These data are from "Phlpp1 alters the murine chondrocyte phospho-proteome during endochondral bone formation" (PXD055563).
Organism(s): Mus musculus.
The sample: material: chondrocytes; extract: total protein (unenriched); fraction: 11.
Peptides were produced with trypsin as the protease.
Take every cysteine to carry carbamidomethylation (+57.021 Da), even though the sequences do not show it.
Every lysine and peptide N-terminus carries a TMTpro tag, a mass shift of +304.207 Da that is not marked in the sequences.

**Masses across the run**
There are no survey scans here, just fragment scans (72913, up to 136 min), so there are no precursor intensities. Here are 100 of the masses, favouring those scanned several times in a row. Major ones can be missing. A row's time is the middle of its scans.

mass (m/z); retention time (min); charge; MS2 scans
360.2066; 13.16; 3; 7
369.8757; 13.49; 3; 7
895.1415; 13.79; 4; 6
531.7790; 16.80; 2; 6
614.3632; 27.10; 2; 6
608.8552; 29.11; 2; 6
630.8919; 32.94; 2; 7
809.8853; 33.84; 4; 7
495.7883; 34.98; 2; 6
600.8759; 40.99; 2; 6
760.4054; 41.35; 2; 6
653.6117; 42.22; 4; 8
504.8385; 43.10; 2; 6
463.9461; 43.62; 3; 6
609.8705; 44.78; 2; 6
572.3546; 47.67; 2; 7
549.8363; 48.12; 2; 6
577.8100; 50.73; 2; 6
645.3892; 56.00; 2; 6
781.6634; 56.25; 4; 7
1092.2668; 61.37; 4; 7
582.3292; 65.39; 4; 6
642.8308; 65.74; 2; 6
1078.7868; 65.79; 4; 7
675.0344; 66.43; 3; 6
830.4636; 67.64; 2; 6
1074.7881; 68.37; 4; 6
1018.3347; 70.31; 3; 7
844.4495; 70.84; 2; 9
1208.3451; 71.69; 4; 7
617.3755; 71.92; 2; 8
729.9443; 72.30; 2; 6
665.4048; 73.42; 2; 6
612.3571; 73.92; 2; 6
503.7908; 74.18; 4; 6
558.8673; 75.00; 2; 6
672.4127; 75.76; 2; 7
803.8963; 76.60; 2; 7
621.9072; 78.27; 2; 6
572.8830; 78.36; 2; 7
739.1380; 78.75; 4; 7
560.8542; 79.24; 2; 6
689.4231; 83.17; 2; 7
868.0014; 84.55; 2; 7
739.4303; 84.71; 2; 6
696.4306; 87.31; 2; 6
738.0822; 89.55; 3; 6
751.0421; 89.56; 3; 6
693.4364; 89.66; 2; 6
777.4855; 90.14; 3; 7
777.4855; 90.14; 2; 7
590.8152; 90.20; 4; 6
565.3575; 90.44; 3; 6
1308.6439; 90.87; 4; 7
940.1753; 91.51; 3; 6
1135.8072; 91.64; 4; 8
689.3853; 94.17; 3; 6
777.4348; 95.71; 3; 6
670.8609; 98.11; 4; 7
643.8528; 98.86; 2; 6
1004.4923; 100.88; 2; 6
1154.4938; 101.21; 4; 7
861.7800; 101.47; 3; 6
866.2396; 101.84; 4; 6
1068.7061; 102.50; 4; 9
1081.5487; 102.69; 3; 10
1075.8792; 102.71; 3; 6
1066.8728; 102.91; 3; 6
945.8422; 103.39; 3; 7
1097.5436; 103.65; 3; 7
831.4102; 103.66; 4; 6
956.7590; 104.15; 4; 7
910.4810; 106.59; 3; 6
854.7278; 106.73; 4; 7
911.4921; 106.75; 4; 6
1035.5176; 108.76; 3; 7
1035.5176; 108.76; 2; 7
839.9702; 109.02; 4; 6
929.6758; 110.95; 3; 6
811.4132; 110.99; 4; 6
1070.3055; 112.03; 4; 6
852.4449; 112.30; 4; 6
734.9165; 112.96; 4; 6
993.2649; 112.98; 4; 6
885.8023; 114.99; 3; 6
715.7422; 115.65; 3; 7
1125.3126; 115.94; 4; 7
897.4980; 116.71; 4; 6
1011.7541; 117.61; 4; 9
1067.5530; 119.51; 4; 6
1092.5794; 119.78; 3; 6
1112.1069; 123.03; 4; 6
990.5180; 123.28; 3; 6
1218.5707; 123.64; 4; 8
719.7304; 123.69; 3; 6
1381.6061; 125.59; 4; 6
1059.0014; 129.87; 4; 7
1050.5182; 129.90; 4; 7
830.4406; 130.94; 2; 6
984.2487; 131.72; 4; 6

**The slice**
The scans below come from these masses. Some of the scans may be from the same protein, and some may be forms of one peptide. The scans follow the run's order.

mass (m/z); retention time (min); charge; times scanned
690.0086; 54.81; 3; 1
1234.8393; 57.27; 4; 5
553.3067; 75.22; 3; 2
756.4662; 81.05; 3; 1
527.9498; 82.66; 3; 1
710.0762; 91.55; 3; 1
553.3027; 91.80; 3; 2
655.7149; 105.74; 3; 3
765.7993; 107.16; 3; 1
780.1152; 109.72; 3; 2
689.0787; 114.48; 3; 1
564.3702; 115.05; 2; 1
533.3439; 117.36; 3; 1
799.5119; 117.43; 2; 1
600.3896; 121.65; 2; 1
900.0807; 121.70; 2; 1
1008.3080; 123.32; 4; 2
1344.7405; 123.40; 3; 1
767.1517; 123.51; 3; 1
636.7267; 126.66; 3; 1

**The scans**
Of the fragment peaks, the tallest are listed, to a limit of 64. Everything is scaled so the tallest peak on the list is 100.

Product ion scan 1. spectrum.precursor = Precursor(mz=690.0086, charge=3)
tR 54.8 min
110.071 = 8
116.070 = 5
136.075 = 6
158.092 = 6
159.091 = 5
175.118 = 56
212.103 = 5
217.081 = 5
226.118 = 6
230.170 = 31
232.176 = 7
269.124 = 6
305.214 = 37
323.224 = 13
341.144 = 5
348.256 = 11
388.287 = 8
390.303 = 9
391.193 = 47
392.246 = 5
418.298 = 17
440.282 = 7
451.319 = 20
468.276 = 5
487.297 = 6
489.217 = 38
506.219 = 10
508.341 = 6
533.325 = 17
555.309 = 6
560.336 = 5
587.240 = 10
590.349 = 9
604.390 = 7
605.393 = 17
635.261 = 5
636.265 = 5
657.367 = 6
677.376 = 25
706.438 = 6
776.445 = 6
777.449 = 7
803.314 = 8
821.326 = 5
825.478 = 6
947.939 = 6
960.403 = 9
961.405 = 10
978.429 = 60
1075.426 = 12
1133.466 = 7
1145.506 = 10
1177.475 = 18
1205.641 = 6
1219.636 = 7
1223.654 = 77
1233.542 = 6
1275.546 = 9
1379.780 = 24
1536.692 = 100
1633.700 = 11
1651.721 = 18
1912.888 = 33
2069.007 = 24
Call: LN(deam)GSVVTDGEREDSER
Reliability: 0.99
Source protein: Tubulin-specific chaperone cofactor E-like protein (Tbcel, Q8C5W3)
Assignments: [(158.092, "y1-NH3"), (175.118, "y1"), (305.214, "intact tag"), (390.303, "a1"), (391.193, "y3"), (418.298, "b1"), (489.217, "y8 2+"), (506.219, "y4"), (533.325, "b2"), (590.349, "b3"), (635.261, "y5"), (677.376, "b4"), (776.445, "b5"), (960.403, "y8-NH3"), (961.405, "y8-NH3 isotope"), (1075.426, "y9-NH3"), (1275.546, "y11-NH3"), (1633.700, "y15-NH3")]

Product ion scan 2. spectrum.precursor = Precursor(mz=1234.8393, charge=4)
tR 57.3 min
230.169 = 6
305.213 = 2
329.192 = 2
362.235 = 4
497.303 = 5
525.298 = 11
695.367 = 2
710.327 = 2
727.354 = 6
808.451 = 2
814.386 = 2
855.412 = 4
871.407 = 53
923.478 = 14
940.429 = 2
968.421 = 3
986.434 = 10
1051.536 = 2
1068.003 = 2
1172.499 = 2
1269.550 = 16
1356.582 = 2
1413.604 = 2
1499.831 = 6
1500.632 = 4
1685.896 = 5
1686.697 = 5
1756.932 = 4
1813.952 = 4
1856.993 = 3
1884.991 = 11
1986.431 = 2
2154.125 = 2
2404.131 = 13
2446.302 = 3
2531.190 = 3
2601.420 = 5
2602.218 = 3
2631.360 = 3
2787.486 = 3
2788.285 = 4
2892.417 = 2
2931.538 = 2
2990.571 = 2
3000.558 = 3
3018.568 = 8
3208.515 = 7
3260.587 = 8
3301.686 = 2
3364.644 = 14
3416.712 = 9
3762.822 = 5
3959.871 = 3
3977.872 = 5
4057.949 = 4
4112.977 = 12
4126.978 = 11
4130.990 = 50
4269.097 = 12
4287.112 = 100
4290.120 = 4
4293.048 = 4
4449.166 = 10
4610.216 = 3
Call: unassigned

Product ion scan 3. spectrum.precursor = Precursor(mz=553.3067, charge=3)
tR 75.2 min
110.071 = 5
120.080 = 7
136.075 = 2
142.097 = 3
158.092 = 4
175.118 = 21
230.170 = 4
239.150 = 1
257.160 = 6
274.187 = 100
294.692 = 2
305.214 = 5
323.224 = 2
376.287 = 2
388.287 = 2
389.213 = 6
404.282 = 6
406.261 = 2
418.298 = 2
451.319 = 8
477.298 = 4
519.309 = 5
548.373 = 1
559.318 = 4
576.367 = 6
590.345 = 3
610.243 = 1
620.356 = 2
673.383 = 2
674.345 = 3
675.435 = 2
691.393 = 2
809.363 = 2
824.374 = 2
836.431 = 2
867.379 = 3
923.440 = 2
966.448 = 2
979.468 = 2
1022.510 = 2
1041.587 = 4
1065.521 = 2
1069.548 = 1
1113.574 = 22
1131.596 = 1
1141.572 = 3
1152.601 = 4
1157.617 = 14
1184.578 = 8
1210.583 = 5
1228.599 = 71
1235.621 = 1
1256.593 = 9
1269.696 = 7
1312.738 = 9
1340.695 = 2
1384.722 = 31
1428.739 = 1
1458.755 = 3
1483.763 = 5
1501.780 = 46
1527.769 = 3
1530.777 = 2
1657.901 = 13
Call: TAVVVGTVTDDVR plus a sodium ion in place of a proton (+21.982 Da), site not determined
Reliability: 0.90
Source protein: Large ribosomal subunit protein eL18 (Rpl18, P35980)
Assignments: [(158.092, "y1-NH3"), (175.118, "y1"), (257.160, "y2-NH3"), (274.187, "y2"), (305.214, "intact tag"), (389.213, "y3"), (406.261, "b1"), (477.298, "b2"), (548.373, "a3"), (576.367, "b3"), (610.243, "y5-NH3"), (675.435, "b4"), (867.379, "y8-NH3"), (966.448, "y9-NH3"), (1065.521, "y10-NH3"), (1235.621, "y12-NH3"), (1269.696, "b10"), (1384.722, "b11"), (1657.901, "prec")]

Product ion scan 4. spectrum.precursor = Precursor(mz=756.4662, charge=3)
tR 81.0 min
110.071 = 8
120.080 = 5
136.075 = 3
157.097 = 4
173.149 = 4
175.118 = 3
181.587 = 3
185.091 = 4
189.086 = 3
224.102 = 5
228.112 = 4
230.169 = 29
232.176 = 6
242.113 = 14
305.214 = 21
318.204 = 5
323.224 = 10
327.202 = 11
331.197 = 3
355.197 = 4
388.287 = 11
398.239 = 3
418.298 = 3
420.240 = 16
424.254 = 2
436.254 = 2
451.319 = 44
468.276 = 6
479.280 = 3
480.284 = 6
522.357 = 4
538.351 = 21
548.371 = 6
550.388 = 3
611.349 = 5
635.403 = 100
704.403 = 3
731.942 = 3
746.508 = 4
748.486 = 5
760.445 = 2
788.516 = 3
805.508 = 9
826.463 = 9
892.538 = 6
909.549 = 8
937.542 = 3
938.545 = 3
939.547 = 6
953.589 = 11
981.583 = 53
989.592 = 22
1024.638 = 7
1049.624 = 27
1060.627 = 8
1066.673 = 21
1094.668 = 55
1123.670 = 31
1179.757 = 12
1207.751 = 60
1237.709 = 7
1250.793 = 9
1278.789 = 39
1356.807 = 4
Call: DKELLAPSGLPSK
Reliability: 0.99
Source protein: Kinesin-like protein KIF21A (Kif21a, Q9QXL2)
Assignments: [(157.097, "int PS-CO"), (185.091, "int PS"), (224.102, "int PSG-H2O"), (242.113, "int PSG"), (305.214, "intact tag"), (318.204, "y3 2+"), (355.197, "int PSGL"), (420.240, "b1"), (451.319, "y1"), (538.351, "y2"), (635.403, "y3"), (731.942, "b8 2+"), (748.486, "y4"), (760.445, "b9 2+"), (788.516, "int KELL"), (805.508, "y5"), (892.538, "y6"), (953.589, "a3"), (981.583, "b3"), (989.592, "y7"), (1060.627, "y8"), (1066.673, "a4"), (1094.668, "b4"), (1179.757, "a5"), (1207.751, "b5"), (1250.793, "a6"), (1278.789, "b6")]

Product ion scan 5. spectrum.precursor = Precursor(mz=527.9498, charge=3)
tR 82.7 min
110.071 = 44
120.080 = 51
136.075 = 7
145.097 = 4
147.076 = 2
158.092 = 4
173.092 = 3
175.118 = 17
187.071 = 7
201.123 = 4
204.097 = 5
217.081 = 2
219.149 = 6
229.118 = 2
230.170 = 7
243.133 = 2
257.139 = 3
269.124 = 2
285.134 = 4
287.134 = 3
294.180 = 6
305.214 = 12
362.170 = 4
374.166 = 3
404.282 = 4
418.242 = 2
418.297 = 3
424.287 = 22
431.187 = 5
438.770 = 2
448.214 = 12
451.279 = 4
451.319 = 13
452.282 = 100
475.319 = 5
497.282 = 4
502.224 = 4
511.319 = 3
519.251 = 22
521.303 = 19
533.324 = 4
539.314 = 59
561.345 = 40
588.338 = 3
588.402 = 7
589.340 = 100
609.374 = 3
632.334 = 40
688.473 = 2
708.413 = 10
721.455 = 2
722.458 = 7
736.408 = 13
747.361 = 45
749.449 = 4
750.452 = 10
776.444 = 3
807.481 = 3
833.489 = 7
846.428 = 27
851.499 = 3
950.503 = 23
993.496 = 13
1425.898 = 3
Call: FHFVDLAGSER
Reliability: 0.99
Source protein: Kinesin-like protein KIF21A (Kif21a, Q9QXL2) (or a close relative)
Assignments: [(110.071, "imm(H)"), (120.080, "imm(F)"), (158.092, "y1-NH3"), (175.118, "y1"), (201.123, "int DL-CO"), (217.081, "int SE"), (229.118, "int DL"), (257.139, "int HF-CO"), (285.134, "int HF"), (287.134, "y2-NH3"), (305.214, "intact tag"), (362.170, "int FVD"), (374.166, "y3-NH3"), (418.242, "b4 2+"), (424.287, "a1"), (431.187, "y4-NH3"), (448.214, "y4"), (452.282, "b1"), (502.224, "y5-NH3"), (519.251, "y5"), (561.345, "a2"), (589.340, "b2"), (632.334, "y6"), (708.413, "a3"), (736.408, "b3"), (747.361, "y7"), (846.428, "y8"), (950.503, "b5"), (993.496, "y9")]

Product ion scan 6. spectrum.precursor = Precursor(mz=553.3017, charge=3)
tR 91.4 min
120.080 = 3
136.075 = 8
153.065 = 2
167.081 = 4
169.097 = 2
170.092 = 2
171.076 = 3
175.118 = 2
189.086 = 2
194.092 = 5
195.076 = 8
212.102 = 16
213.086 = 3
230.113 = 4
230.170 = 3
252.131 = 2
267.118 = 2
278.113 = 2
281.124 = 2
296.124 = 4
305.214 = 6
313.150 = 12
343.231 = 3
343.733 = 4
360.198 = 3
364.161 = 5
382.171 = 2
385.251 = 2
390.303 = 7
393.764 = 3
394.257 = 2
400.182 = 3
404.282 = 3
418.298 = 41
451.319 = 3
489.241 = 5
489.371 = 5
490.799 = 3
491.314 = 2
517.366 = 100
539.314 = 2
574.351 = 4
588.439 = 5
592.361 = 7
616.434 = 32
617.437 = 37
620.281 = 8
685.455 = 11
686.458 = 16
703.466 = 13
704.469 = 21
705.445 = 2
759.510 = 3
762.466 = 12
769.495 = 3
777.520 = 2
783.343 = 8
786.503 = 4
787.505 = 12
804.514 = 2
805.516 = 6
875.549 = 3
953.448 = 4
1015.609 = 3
Call: VSTLGLYMEANR
Reliability: 0.90
Source protein: Translation initiation factor eIF2B subunit gamma (Eif2b3, B1AUN2)
Assignments: [(136.075, "imm(Y)"), (175.118, "y1"), (305.214, "intact tag"), (360.198, "y3"), (404.282, "b1"), (489.241, "y4"), (491.314, "b2"), (574.351, "b3-H2O"), (592.361, "b3"), (620.281, "y5"), (705.445, "b4"), (762.466, "b5"), (783.343, "y6"), (875.549, "b6"), (953.448, "y8")]

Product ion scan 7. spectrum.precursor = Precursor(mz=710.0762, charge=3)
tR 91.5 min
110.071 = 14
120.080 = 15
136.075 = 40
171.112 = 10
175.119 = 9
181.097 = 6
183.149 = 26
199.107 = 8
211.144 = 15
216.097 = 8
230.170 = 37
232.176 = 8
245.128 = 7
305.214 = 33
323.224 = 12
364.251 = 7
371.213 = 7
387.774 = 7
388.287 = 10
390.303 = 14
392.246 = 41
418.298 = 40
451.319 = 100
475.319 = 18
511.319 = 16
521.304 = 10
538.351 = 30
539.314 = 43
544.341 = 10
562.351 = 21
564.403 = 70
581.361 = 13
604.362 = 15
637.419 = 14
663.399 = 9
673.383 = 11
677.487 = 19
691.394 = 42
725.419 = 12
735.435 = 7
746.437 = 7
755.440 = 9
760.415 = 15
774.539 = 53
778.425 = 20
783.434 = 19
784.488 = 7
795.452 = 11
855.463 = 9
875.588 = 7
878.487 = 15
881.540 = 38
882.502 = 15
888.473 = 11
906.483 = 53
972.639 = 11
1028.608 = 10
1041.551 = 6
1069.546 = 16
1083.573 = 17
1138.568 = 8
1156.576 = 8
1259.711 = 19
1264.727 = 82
Call: LGSESQYSPTPLLK
Reliability: 0.99
Source protein: Small subunit processome component 20 homolog (Utp20, Q5XG71)
Assignments: [(136.075, "imm(Y)"), (171.112, "int PT-CO"), (181.097, "int PT-H2O"), (183.149, "int PL-CO"), (199.107, "int PT"), (211.144, "int PL"), (216.097, "int SQ"), (305.214, "intact tag"), (387.774, "y4 2+"), (390.303, "a1"), (418.298, "b1"), (451.319, "y1"), (475.319, "b2"), (544.341, "b3-H2O"), (562.351, "b3"), (564.403, "y2"), (663.399, "a4"), (673.383, "b4-H2O"), (677.487, "y3"), (691.394, "b4"), (760.415, "b5-H2O"), (774.539, "y4"), (778.425, "b5"), (875.588, "y5"), (878.487, "a6"), (888.473, "b6-H2O"), (906.483, "b6"), (972.639, "y6"), (1041.551, "a7"), (1069.546, "b7"), (1138.568, "b8-H2O"), (1156.576, "b8")]
Probably co-isolated: SFPFVSK, charge 2, m/z 710.43; its peaks: y2 538.351, b2 539.314, y3 637.419, b4 783.434, y4 784.488, y5 881.540, b5 882.502, y6 1028.608

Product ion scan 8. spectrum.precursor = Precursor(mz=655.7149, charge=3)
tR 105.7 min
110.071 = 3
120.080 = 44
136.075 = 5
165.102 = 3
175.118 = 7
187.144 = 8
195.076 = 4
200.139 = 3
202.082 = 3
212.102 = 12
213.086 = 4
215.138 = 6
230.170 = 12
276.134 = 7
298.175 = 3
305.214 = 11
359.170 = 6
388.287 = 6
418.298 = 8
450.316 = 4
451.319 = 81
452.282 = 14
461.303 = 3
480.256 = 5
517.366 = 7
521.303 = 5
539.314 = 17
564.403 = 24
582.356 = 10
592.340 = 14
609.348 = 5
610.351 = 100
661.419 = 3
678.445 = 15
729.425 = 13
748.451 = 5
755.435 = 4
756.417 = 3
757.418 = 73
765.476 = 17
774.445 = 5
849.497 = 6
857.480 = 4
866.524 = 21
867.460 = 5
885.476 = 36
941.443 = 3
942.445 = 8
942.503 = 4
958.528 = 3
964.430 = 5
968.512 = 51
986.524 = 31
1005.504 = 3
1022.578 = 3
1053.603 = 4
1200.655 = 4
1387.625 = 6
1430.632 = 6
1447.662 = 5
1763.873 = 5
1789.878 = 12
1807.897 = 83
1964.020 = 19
Call: FSAFQTITSNIK
Reliability: 0.99
Source protein: Small subunit processome component 20 homolog (Utp20, Q5XG71)
Assignments: [(120.080, "imm(F)"), (187.144, "int TI-CO"), (202.082, "int SN"), (215.138, "int TI"), (276.134, "int FQ"), (305.214, "intact tag"), (451.319, "y1"), (452.282, "b1"), (521.303, "b2-H2O"), (539.314, "b2"), (564.403, "y2"), (582.356, "a3"), (592.340, "b3-H2O"), (610.351, "b3"), (661.419, "y3-NH3"), (678.445, "y3"), (729.425, "a4"), (748.451, "y4-NH3"), (757.418, "b4"), (765.476, "y4"), (849.497, "y5-NH3"), (857.480, "a5"), (866.524, "y5"), (867.460, "b5-H2O"), (885.476, "b5"), (958.528, "a6"), (968.512, "b6-H2O"), (986.524, "b6"), (1200.655, "b8")]

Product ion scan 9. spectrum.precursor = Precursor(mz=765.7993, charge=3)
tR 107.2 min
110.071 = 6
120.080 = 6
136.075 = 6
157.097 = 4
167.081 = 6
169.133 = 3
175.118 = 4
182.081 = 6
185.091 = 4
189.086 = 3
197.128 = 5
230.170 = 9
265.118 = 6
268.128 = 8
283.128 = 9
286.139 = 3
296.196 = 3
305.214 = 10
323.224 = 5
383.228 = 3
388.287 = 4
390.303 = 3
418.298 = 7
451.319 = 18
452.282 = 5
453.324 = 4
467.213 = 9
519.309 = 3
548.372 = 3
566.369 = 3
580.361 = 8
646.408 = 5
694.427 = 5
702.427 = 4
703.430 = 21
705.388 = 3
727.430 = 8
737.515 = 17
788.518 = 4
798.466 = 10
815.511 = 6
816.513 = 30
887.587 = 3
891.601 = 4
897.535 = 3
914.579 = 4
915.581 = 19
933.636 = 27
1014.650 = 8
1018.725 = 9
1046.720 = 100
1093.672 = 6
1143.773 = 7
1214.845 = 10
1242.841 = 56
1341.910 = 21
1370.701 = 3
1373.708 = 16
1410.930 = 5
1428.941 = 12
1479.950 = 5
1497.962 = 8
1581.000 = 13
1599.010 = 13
Call: KPVIPVVSSTVLPSTY
Reliability: 0.99
Source protein: Phosphoinositide 3-kinase regulatory subunit 4 (Pik3r4, Q8VD65)
Assignments: [(136.075, "imm(Y)"), (157.097, "int PS-CO"), (167.081, "int PS-H2O"), (169.133, "int PV-CO"), (182.081, "y1"), (185.091, "int PS"), (189.086, "int ST"), (197.128, "int PV"), (265.118, "y2-H2O"), (268.128, "int PST-H2O"), (283.128, "y2"), (286.139, "int PST"), (296.196, "int PVV"), (305.214, "intact tag"), (383.228, "int PVVS"), (467.213, "y4"), (737.515, "b1"), (933.636, "b3"), (1018.725, "a4"), (1046.720, "b4"), (1143.773, "b5"), (1214.845, "a6"), (1242.841, "b6"), (1341.910, "b7"), (1410.930, "b8-H2O"), (1428.941, "b8"), (1497.962, "b9-H2O"), (1599.010, "b10-H2O")]

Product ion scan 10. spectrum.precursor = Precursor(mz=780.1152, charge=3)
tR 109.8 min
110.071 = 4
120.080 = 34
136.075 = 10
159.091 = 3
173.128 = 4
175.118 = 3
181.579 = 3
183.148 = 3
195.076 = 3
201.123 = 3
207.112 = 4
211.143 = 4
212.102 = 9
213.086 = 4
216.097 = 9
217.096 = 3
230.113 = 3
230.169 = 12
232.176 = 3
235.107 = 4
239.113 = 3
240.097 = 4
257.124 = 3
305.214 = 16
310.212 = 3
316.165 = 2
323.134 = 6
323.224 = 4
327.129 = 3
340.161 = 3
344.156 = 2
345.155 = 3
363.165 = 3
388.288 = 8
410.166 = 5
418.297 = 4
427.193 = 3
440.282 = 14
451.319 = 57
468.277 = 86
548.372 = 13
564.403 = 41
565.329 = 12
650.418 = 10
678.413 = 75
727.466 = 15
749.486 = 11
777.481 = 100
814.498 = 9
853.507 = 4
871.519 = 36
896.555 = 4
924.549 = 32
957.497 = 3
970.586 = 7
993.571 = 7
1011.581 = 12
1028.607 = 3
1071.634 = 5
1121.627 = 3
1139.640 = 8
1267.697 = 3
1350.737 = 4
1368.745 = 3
Call: YPLVFSQQTVGSYLK
Reliability: 0.99
Source protein: Small subunit processome component 20 homolog (Utp20, Q5XG71)
Assignments: [(120.080, "imm(F)"), (136.075, "imm(Y)"), (173.128, "int TV-CO"), (183.148, "int PL-CO"), (201.123, "int TV"), (207.112, "int FS-CO"), (211.143, "int PL"), (212.102, "int QT-H2O"), (216.097, "int SQ"), (217.096, "int FS-H2O"), (230.113, "int QT"), (235.107, "int FS"), (257.124, "int QQ"), (305.214, "intact tag"), (310.212, "int PLV"), (344.156, "int SQQ"), (345.155, "int FSQ-H2O"), (363.165, "int FSQ"), (440.282, "a1"), (451.319, "y1"), (468.277, "b1"), (564.403, "y2"), (565.329, "b2"), (650.418, "a3"), (678.413, "b3"), (727.466, "y3"), (749.486, "a4"), (777.481, "b4"), (814.498, "y4"), (853.507, "y5-H2O"), (871.519, "y5"), (896.555, "a5"), (924.549, "b5"), (970.586, "y6"), (993.571, "b6-H2O"), (1011.581, "b6"), (1071.634, "y7"), (1121.627, "b7-H2O"), (1139.640, "b7"), (1267.697, "b8"), (1350.737, "b9-H2O"), (1368.745, "b9")]

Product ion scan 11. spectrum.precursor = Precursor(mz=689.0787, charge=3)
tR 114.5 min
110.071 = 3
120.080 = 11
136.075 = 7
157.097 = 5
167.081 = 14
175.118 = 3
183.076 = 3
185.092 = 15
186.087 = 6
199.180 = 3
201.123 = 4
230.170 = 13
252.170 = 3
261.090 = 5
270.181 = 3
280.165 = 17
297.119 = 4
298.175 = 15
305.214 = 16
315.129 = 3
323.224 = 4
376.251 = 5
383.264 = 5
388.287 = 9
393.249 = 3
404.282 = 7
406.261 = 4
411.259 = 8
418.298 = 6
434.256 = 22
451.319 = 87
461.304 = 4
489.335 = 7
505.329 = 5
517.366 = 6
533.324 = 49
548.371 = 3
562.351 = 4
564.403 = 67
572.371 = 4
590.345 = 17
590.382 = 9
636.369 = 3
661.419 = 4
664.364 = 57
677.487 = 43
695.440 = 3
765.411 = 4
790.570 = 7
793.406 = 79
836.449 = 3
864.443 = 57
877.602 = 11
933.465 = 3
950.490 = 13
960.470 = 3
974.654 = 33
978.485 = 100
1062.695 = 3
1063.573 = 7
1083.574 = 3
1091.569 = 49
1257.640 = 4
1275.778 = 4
Call: EVMEANLPSILLK
Reliability: 0.99
Source protein: Small subunit processome component 20 homolog (Utp20, Q5XG71)
Assignments: [(157.097, "int PS-CO"), (167.081, "int PS-H2O"), (185.092, "int PS"), (186.087, "int AN"), (201.123, "int SI"), (261.090, "int ME"), (280.165, "int LPS-H2O"), (297.119, "int EAN-H2O"), (298.175, "int LPS"), (305.214, "intact tag"), (315.129, "int EAN"), (406.261, "a1"), (411.259, "int LPSI"), (434.256, "b1"), (451.319, "y1"), (505.329, "a2"), (533.324, "b2"), (564.403, "y2"), (636.369, "a3"), (664.364, "b3"), (677.487, "y3"), (765.411, "a4"), (790.570, "y4"), (793.406, "b4"), (836.449, "a5"), (864.443, "b5"), (877.602, "y5"), (950.490, "a6"), (960.470, "b6-H2O"), (974.654, "y6"), (978.485, "b6"), (1063.573, "a7"), (1091.569, "b7"), (1257.640, "b9-H2O")]

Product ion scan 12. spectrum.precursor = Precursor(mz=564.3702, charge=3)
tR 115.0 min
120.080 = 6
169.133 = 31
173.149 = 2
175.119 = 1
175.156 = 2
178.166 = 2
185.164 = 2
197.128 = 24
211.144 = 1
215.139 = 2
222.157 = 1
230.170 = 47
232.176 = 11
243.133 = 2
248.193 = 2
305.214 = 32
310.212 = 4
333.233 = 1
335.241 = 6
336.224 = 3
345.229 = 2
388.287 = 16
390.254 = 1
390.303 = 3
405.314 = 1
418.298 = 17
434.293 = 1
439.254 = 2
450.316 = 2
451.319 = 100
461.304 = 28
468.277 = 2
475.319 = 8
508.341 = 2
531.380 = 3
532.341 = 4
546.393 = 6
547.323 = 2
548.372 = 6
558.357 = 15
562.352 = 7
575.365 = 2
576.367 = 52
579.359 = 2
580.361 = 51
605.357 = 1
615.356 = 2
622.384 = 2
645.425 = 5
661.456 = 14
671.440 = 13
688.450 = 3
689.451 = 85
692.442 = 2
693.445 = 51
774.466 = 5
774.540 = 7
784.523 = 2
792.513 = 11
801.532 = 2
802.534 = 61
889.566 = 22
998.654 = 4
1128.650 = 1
Call: LGTLLPVIEK
Reliability: 0.99
Source protein: Small subunit processome component 20 homolog (Utp20, Q5XG71)
Assignments: [(169.133, "int PV-CO"), (197.128, "int PV"), (211.144, "int LP"), (215.139, "int TL"), (243.133, "int IE"), (305.214, "intact tag"), (310.212, "int LPV"), (390.303, "a1"), (418.298, "b1"), (434.293, "y1-NH3"), (439.254, "int PVIE"), (451.319, "y1"), (475.319, "b2"), (548.372, "a3"), (562.352, "y2-H2O"), (576.367, "b3"), (580.361, "y2"), (661.456, "a4"), (671.440, "b4-H2O"), (689.451, "b4"), (693.445, "y3"), (774.540, "a5"), (784.523, "b5-H2O"), (792.513, "y4"), (802.534, "b5"), (889.566, "y5"), (998.654, "b7")]

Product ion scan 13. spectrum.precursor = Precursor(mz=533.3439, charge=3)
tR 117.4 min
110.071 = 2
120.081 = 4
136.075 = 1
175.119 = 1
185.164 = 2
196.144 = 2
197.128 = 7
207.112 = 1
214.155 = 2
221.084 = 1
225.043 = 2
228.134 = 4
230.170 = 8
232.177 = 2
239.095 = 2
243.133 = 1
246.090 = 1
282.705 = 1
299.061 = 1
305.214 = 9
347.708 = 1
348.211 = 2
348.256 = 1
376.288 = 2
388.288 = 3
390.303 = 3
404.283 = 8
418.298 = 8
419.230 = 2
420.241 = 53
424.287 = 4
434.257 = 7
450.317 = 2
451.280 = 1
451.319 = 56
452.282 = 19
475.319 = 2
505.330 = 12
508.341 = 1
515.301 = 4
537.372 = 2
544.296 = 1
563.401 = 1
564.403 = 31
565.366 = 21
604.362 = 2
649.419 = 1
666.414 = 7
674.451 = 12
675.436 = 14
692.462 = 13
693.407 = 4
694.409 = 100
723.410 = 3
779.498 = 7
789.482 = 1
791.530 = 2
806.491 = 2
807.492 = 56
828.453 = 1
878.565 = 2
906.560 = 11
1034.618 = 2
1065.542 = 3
Call: FLELVQLK
Reliability: 0.99
Source protein: Phosphoinositide 3-kinase regulatory subunit 4 (Pik3r4, Q8VD65)
Assignments: [(120.081, "imm(F)"), (228.134, "int VQ"), (243.133, "int LE"), (282.705, "y2 2+"), (305.214, "intact tag"), (424.287, "a1"), (451.319, "y1"), (452.282, "b1"), (537.372, "a2"), (564.403, "y2"), (565.366, "b2"), (666.414, "a3"), (674.451, "y3-H2O"), (675.436, "y3-NH3"), (692.462, "y3"), (694.409, "b3"), (779.498, "a4"), (789.482, "b4-H2O"), (791.530, "y4"), (807.492, "b4"), (878.565, "a5"), (906.560, "b5"), (1034.618, "b6")]

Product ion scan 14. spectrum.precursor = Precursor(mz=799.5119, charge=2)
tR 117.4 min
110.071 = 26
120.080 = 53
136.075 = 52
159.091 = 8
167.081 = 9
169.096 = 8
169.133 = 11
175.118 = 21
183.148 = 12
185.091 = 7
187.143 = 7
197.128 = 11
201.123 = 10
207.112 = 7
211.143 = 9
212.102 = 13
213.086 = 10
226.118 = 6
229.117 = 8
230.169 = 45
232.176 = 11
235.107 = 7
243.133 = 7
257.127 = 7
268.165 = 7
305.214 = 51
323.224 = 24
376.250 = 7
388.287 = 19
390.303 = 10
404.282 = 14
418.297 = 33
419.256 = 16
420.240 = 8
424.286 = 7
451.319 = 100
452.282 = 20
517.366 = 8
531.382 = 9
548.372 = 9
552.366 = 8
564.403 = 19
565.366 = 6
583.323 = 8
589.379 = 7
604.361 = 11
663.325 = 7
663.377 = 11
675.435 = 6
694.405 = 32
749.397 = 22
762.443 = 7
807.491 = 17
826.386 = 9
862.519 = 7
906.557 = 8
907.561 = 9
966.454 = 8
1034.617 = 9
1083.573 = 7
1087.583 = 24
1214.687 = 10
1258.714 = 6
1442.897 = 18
Same neutral mass as scan 13, in a different charge state and at about the same time. Recurring here: that scan's b1, b2, b3, b4, b5, b6, y1 and y2.
Call: FLELVQLK
Reliability: 0.99
Source protein: Phosphoinositide 3-kinase regulatory subunit 4 (Pik3r4, Q8VD65)
Assignments: [(120.080, "imm(F)"), (305.214, "intact tag"), (424.286, "a1"), (451.319, "y1"), (452.282, "b1"), (564.403, "y2"), (565.366, "b2"), (675.435, "y3-NH3"), (694.405, "b3"), (807.491, "b4"), (906.557, "b5"), (1034.617, "b6")]

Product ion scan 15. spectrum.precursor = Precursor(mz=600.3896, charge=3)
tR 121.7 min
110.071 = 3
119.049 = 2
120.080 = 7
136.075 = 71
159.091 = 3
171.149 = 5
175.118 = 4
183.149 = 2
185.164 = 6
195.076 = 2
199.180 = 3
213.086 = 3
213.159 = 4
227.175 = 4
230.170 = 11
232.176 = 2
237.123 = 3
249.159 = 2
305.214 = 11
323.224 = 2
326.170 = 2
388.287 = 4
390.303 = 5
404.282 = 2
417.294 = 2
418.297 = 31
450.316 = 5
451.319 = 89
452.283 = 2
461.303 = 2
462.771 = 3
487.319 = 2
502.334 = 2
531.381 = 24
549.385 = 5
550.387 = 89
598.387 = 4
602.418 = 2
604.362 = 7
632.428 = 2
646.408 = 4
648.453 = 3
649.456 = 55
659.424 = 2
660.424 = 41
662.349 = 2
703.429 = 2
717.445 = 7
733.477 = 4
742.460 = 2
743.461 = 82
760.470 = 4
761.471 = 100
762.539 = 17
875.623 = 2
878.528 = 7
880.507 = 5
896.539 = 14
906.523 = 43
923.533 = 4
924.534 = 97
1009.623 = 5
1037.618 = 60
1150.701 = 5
Call: LLETYLIVVK
Reliability: 0.99
Source protein: Small subunit processome component 20 homolog (Utp20, Q5XG71)
Assignments: [(136.075, "imm(Y)"), (185.164, "int IV-CO"), (199.180, "int LI-CO"), (213.159, "int IV"), (227.175, "int LI"), (305.214, "intact tag"), (390.303, "a1"), (418.297, "b1"), (451.319, "y1"), (531.381, "b2"), (550.387, "y2"), (632.428, "a3"), (649.456, "y3"), (660.424, "b3"), (733.477, "a4"), (743.461, "b4-H2O"), (761.471, "b4"), (762.539, "y4"), (875.623, "y5"), (896.539, "a5"), (906.523, "b5-H2O"), (924.534, "b5"), (1009.623, "a6"), (1037.618, "b6"), (1150.701, "b7")]

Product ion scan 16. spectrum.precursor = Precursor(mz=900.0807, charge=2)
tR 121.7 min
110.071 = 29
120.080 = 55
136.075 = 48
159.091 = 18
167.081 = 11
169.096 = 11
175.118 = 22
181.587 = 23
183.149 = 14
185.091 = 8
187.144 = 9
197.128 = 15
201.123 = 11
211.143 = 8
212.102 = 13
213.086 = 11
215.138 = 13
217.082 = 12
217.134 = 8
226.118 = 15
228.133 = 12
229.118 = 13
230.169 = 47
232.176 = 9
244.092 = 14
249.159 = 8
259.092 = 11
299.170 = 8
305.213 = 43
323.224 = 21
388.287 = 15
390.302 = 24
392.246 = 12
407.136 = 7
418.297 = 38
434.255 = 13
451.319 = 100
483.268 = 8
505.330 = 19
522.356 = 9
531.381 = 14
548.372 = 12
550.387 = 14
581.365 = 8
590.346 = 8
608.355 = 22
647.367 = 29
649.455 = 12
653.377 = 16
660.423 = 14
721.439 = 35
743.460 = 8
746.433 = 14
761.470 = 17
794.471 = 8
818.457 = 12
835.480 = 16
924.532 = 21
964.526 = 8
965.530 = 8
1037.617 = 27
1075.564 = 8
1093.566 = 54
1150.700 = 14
The same neutral mass as scan 15, at another charge and at about the same time. Shared peaks include scan 15's b3, b4, b5, b6, b7, y1, y2 and y3.
Call: LLETYLIVVK
Reliability: 0.99
Source protein: Small subunit processome component 20 homolog (Utp20, Q5XG71)
Assignments: [(136.075, "imm(Y)"), (305.213, "intact tag"), (390.302, "a1"), (418.297, "b1"), (451.319, "y1"), (531.381, "b2"), (550.387, "y2"), (649.455, "y3"), (660.423, "b3"), (743.460, "b4-H2O"), (761.470, "b4"), (924.532, "b5"), (1037.617, "b6"), (1150.700, "b7")]
Probably co-isolated: TTTLNEELGQVEYIFSDK, charge 3, m/z 899.15; its peaks: b3 608.355, y3 653.377, b4 721.439, b5 835.480, b6 964.526, b7 1093.566

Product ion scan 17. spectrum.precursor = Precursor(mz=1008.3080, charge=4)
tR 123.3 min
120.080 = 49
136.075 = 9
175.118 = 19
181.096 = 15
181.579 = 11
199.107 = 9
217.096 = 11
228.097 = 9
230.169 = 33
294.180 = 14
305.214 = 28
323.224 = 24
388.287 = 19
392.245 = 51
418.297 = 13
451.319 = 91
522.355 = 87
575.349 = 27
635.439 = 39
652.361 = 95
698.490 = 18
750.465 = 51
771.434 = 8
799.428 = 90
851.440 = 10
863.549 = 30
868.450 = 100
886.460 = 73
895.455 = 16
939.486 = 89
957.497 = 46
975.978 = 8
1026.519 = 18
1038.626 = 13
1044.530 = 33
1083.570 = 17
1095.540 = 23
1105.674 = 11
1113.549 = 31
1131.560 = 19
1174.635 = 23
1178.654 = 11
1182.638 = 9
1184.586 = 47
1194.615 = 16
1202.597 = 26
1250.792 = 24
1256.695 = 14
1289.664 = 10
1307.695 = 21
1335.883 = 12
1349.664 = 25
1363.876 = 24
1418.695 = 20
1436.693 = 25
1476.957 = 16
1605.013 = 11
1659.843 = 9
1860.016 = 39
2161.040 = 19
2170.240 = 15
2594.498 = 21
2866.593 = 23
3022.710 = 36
Call: SPYFSASSAFSPTILSSDKETIEIIDLAK
Reliability: 0.99
Source protein: Kinesin-like protein KIF21A (Kif21a, Q9QXL2)
Assignments: [(120.080, "imm(F)"), (136.075, "imm(Y)"), (181.096, "int PT-H2O"), (199.107, "int PT"), (305.214, "intact tag"), (392.245, "b1"), (451.319, "y1"), (522.355, "y2"), (635.439, "y3"), (652.361, "b3"), (750.465, "y4"), (771.434, "a4"), (799.428, "b4"), (863.549, "y5"), (868.450, "b5-H2O"), (886.460, "b5"), (939.486, "b6-H2O"), (957.497, "b6"), (1026.519, "b7-H2O"), (1044.530, "b7"), (1105.674, "y7"), (1113.549, "b8-H2O"), (1131.560, "b8"), (1184.586, "b9-H2O"), (1202.597, "b9"), (1349.664, "b10"), (1418.695, "b11-H2O"), (1436.693, "b11"), (2170.240, "y14"), (2594.498, "y18")]

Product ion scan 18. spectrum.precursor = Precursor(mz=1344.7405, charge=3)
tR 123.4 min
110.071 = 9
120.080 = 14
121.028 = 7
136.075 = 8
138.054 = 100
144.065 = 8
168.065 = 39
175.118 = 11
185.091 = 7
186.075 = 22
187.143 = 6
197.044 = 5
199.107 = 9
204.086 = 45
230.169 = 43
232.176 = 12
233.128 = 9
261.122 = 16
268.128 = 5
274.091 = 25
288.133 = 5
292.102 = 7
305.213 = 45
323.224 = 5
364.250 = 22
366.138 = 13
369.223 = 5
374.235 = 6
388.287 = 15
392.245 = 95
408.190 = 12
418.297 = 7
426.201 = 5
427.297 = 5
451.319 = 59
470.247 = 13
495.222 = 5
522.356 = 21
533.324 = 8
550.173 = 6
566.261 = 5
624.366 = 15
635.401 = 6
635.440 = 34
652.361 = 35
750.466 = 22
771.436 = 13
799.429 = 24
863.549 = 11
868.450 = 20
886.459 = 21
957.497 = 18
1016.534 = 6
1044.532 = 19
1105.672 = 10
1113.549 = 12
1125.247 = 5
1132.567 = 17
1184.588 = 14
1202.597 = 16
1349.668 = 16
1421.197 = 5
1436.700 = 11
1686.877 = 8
Call: SPYFSASSAFSPTILSSDKETIEIIDLAK picked at isotope +2
Reliability: 0.99
Source protein: Kinesin-like protein KIF21A (Kif21a, Q9QXL2)
Assignments: [(120.080, "imm(F)"), (136.075, "imm(Y)"), (185.091, "int SP"), (199.107, "int PT"), (233.128, "int PY-CO"), (261.122, "int PY"), (305.213, "intact tag"), (364.250, "a1"), (392.245, "b1"), (408.190, "int PYF"), (451.319, "y1"), (495.222, "int PYFS"), (522.356, "y2"), (566.261, "int PYFSA"), (624.366, "a3"), (635.440, "y3"), (652.361, "b3"), (750.466, "y4"), (771.436, "a4"), (799.429, "b4"), (863.549, "y5"), (868.450, "b5-H2O"), (886.459, "b5"), (957.497, "b6"), (1016.534, "a7"), (1044.532, "b7"), (1105.672, "y7"), (1113.549, "b8-H2O"), (1184.588, "b9-H2O"), (1202.597, "b9"), (1349.668, "b10"), (1436.700, "b11")]

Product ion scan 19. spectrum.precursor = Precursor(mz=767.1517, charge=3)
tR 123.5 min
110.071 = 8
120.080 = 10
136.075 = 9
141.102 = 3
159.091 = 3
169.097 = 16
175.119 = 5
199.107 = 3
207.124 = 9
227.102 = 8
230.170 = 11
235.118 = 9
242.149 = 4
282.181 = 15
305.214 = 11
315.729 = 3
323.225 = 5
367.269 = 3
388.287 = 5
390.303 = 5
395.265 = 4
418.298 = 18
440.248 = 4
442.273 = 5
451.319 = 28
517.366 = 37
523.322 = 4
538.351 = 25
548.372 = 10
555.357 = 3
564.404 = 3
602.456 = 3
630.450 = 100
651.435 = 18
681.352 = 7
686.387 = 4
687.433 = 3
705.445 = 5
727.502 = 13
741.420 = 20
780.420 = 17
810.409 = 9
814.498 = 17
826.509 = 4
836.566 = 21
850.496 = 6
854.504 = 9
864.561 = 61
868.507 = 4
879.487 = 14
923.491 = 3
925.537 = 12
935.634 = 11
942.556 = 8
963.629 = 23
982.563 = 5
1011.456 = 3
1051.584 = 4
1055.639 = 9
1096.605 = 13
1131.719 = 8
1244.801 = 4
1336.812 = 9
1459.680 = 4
Call: LVLPHVPAILQYLSK
Reliability: 0.99
Source protein: Small subunit processome component 20 homolog (Utp20, Q5XG71)
Assignments: [(110.071, "imm(H)"), (136.075, "imm(Y)"), (141.102, "int PA-CO"), (169.097, "int PA"), (207.124, "int PH-CO"), (235.118, "int PH"), (242.149, "int LQ"), (282.181, "int PAI"), (305.214, "intact tag"), (390.303, "a1"), (395.265, "int PAIL"), (418.298, "b1"), (451.319, "y1"), (517.366, "b2"), (523.322, "int PAILQ"), (538.351, "y2"), (602.456, "a3"), (630.450, "b3"), (651.435, "y3"), (686.387, "int PAILQY"), (727.502, "b4"), (814.498, "y4"), (836.566, "a5"), (864.561, "b5"), (925.537, "y5-NH3"), (935.634, "a6"), (942.556, "y5"), (963.629, "b6"), (1055.639, "y6"), (1131.719, "b8"), (1244.801, "b9"), (1336.812, "y9")]

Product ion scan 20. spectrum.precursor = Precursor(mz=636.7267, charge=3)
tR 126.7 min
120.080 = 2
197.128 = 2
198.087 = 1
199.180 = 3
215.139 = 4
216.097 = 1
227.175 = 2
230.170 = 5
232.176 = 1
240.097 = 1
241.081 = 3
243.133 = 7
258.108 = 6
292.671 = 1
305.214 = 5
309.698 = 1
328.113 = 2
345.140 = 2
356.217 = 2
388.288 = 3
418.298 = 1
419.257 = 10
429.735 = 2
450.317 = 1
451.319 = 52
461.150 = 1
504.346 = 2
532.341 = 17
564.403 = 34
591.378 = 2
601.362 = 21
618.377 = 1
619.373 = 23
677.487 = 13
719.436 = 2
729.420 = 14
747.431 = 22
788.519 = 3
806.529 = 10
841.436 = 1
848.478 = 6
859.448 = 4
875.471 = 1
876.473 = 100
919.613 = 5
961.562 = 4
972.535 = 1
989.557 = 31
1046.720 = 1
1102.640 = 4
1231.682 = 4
Call: NLSQEIIELLK
Reliability: 0.99
Source protein: Small subunit processome component 20 homolog (Utp20, Q5XG71)
Assignments: [(198.087, "int SQ-H2O"), (199.180, "int II-CO"), (215.139, "int EI-CO"), (216.097, "int SQ"), (227.175, "int II"), (240.097, "int QE-H2O"), (243.133, "int EI"), (258.108, "int QE"), (305.214, "intact tag"), (345.140, "int SQE"), (356.217, "int EII"), (419.257, "b1"), (451.319, "y1"), (504.346, "a2"), (532.341, "b2"), (564.403, "y2"), (591.378, "a3"), (601.362, "b3-H2O"), (619.373, "b3"), (677.487, "y3"), (719.436, "a4"), (729.420, "b4-H2O"), (747.431, "b4"), (788.519, "y4-H2O"), (806.529, "y4"), (848.478, "a5"), (859.448, "b5-NH3"), (876.473, "b5"), (919.613, "y5"), (961.562, "a6"), (972.535, "b6-NH3"), (989.557, "b6"), (1102.640, "b7"), (1231.682, "b8")]

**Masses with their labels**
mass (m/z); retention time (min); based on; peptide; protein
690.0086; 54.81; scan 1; LN(deam)GSVVTDGEREDSER; Tbcel
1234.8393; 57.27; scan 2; not assigned; -
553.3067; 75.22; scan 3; TAVVVGTVTDDVR + a sodium ion in place of a proton (+21.982 Da) (site open); Rpl18
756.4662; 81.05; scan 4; DKELLAPSGLPSK; Kif21a
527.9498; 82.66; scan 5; FHFVDLAGSER; Kif21a (or a close relative)
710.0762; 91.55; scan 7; LGSESQYSPTPLLK; Utp20
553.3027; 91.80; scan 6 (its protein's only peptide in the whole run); VSTLGLYMEANR; Eif2b3 (rests on one peptide)
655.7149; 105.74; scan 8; FSAFQTITSNIK; Utp20
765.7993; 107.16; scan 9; KPVIPVVSSTVLPSTY; Pik3r4
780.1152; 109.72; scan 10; YPLVFSQQTVGSYLK; Utp20
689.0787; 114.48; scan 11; EVMEANLPSILLK; Utp20
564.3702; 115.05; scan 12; LGTLLPVIEK; Utp20
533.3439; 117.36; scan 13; FLELVQLK; Pik3r4
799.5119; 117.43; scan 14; FLELVQLK; Pik3r4
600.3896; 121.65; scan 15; LLETYLIVVK; Utp20
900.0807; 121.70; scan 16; LLETYLIVVK; Utp20
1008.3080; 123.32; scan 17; SPYFSASSAFSPTILSSDKETIEIIDLAK; Kif21a
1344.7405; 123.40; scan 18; SPYFSASSAFSPTILSSDKETIEIIDLAK picked at isotope +2; Kif21a
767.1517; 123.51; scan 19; LVLPHVPAILQYLSK; Utp20
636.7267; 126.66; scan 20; NLSQEIIELLK; Utp20

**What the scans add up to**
- Scans 4, 5, 17 and 18: 3 peptides of Kinesin-like protein KIF21A (Kif21a, Q9QXL2). These scans cover residues 270-280, 514-542 and 1210-1222 of its 1672 residues. 1 of the peptides could also come from a close relative.
- Scans 7, 8, 10, 11, 12, 15, 16, 19 and 20: 8 peptides of Small subunit processome component 20 homolog (Utp20, Q5XG71). These scans cover residues 322-331, 467-481, 1192-1205, 1298-1312, 1449-1460, 1837-1849, 2403-2412 and 2694-2704 of its 2788 residues.
- Scans 9, 13 and 14: 2 peptides of Phosphoinositide 3-kinase regulatory subunit 4 (Pik3r4, Q8VD65). These scans cover residues 496-503 and 918-933 of its 1358 residues.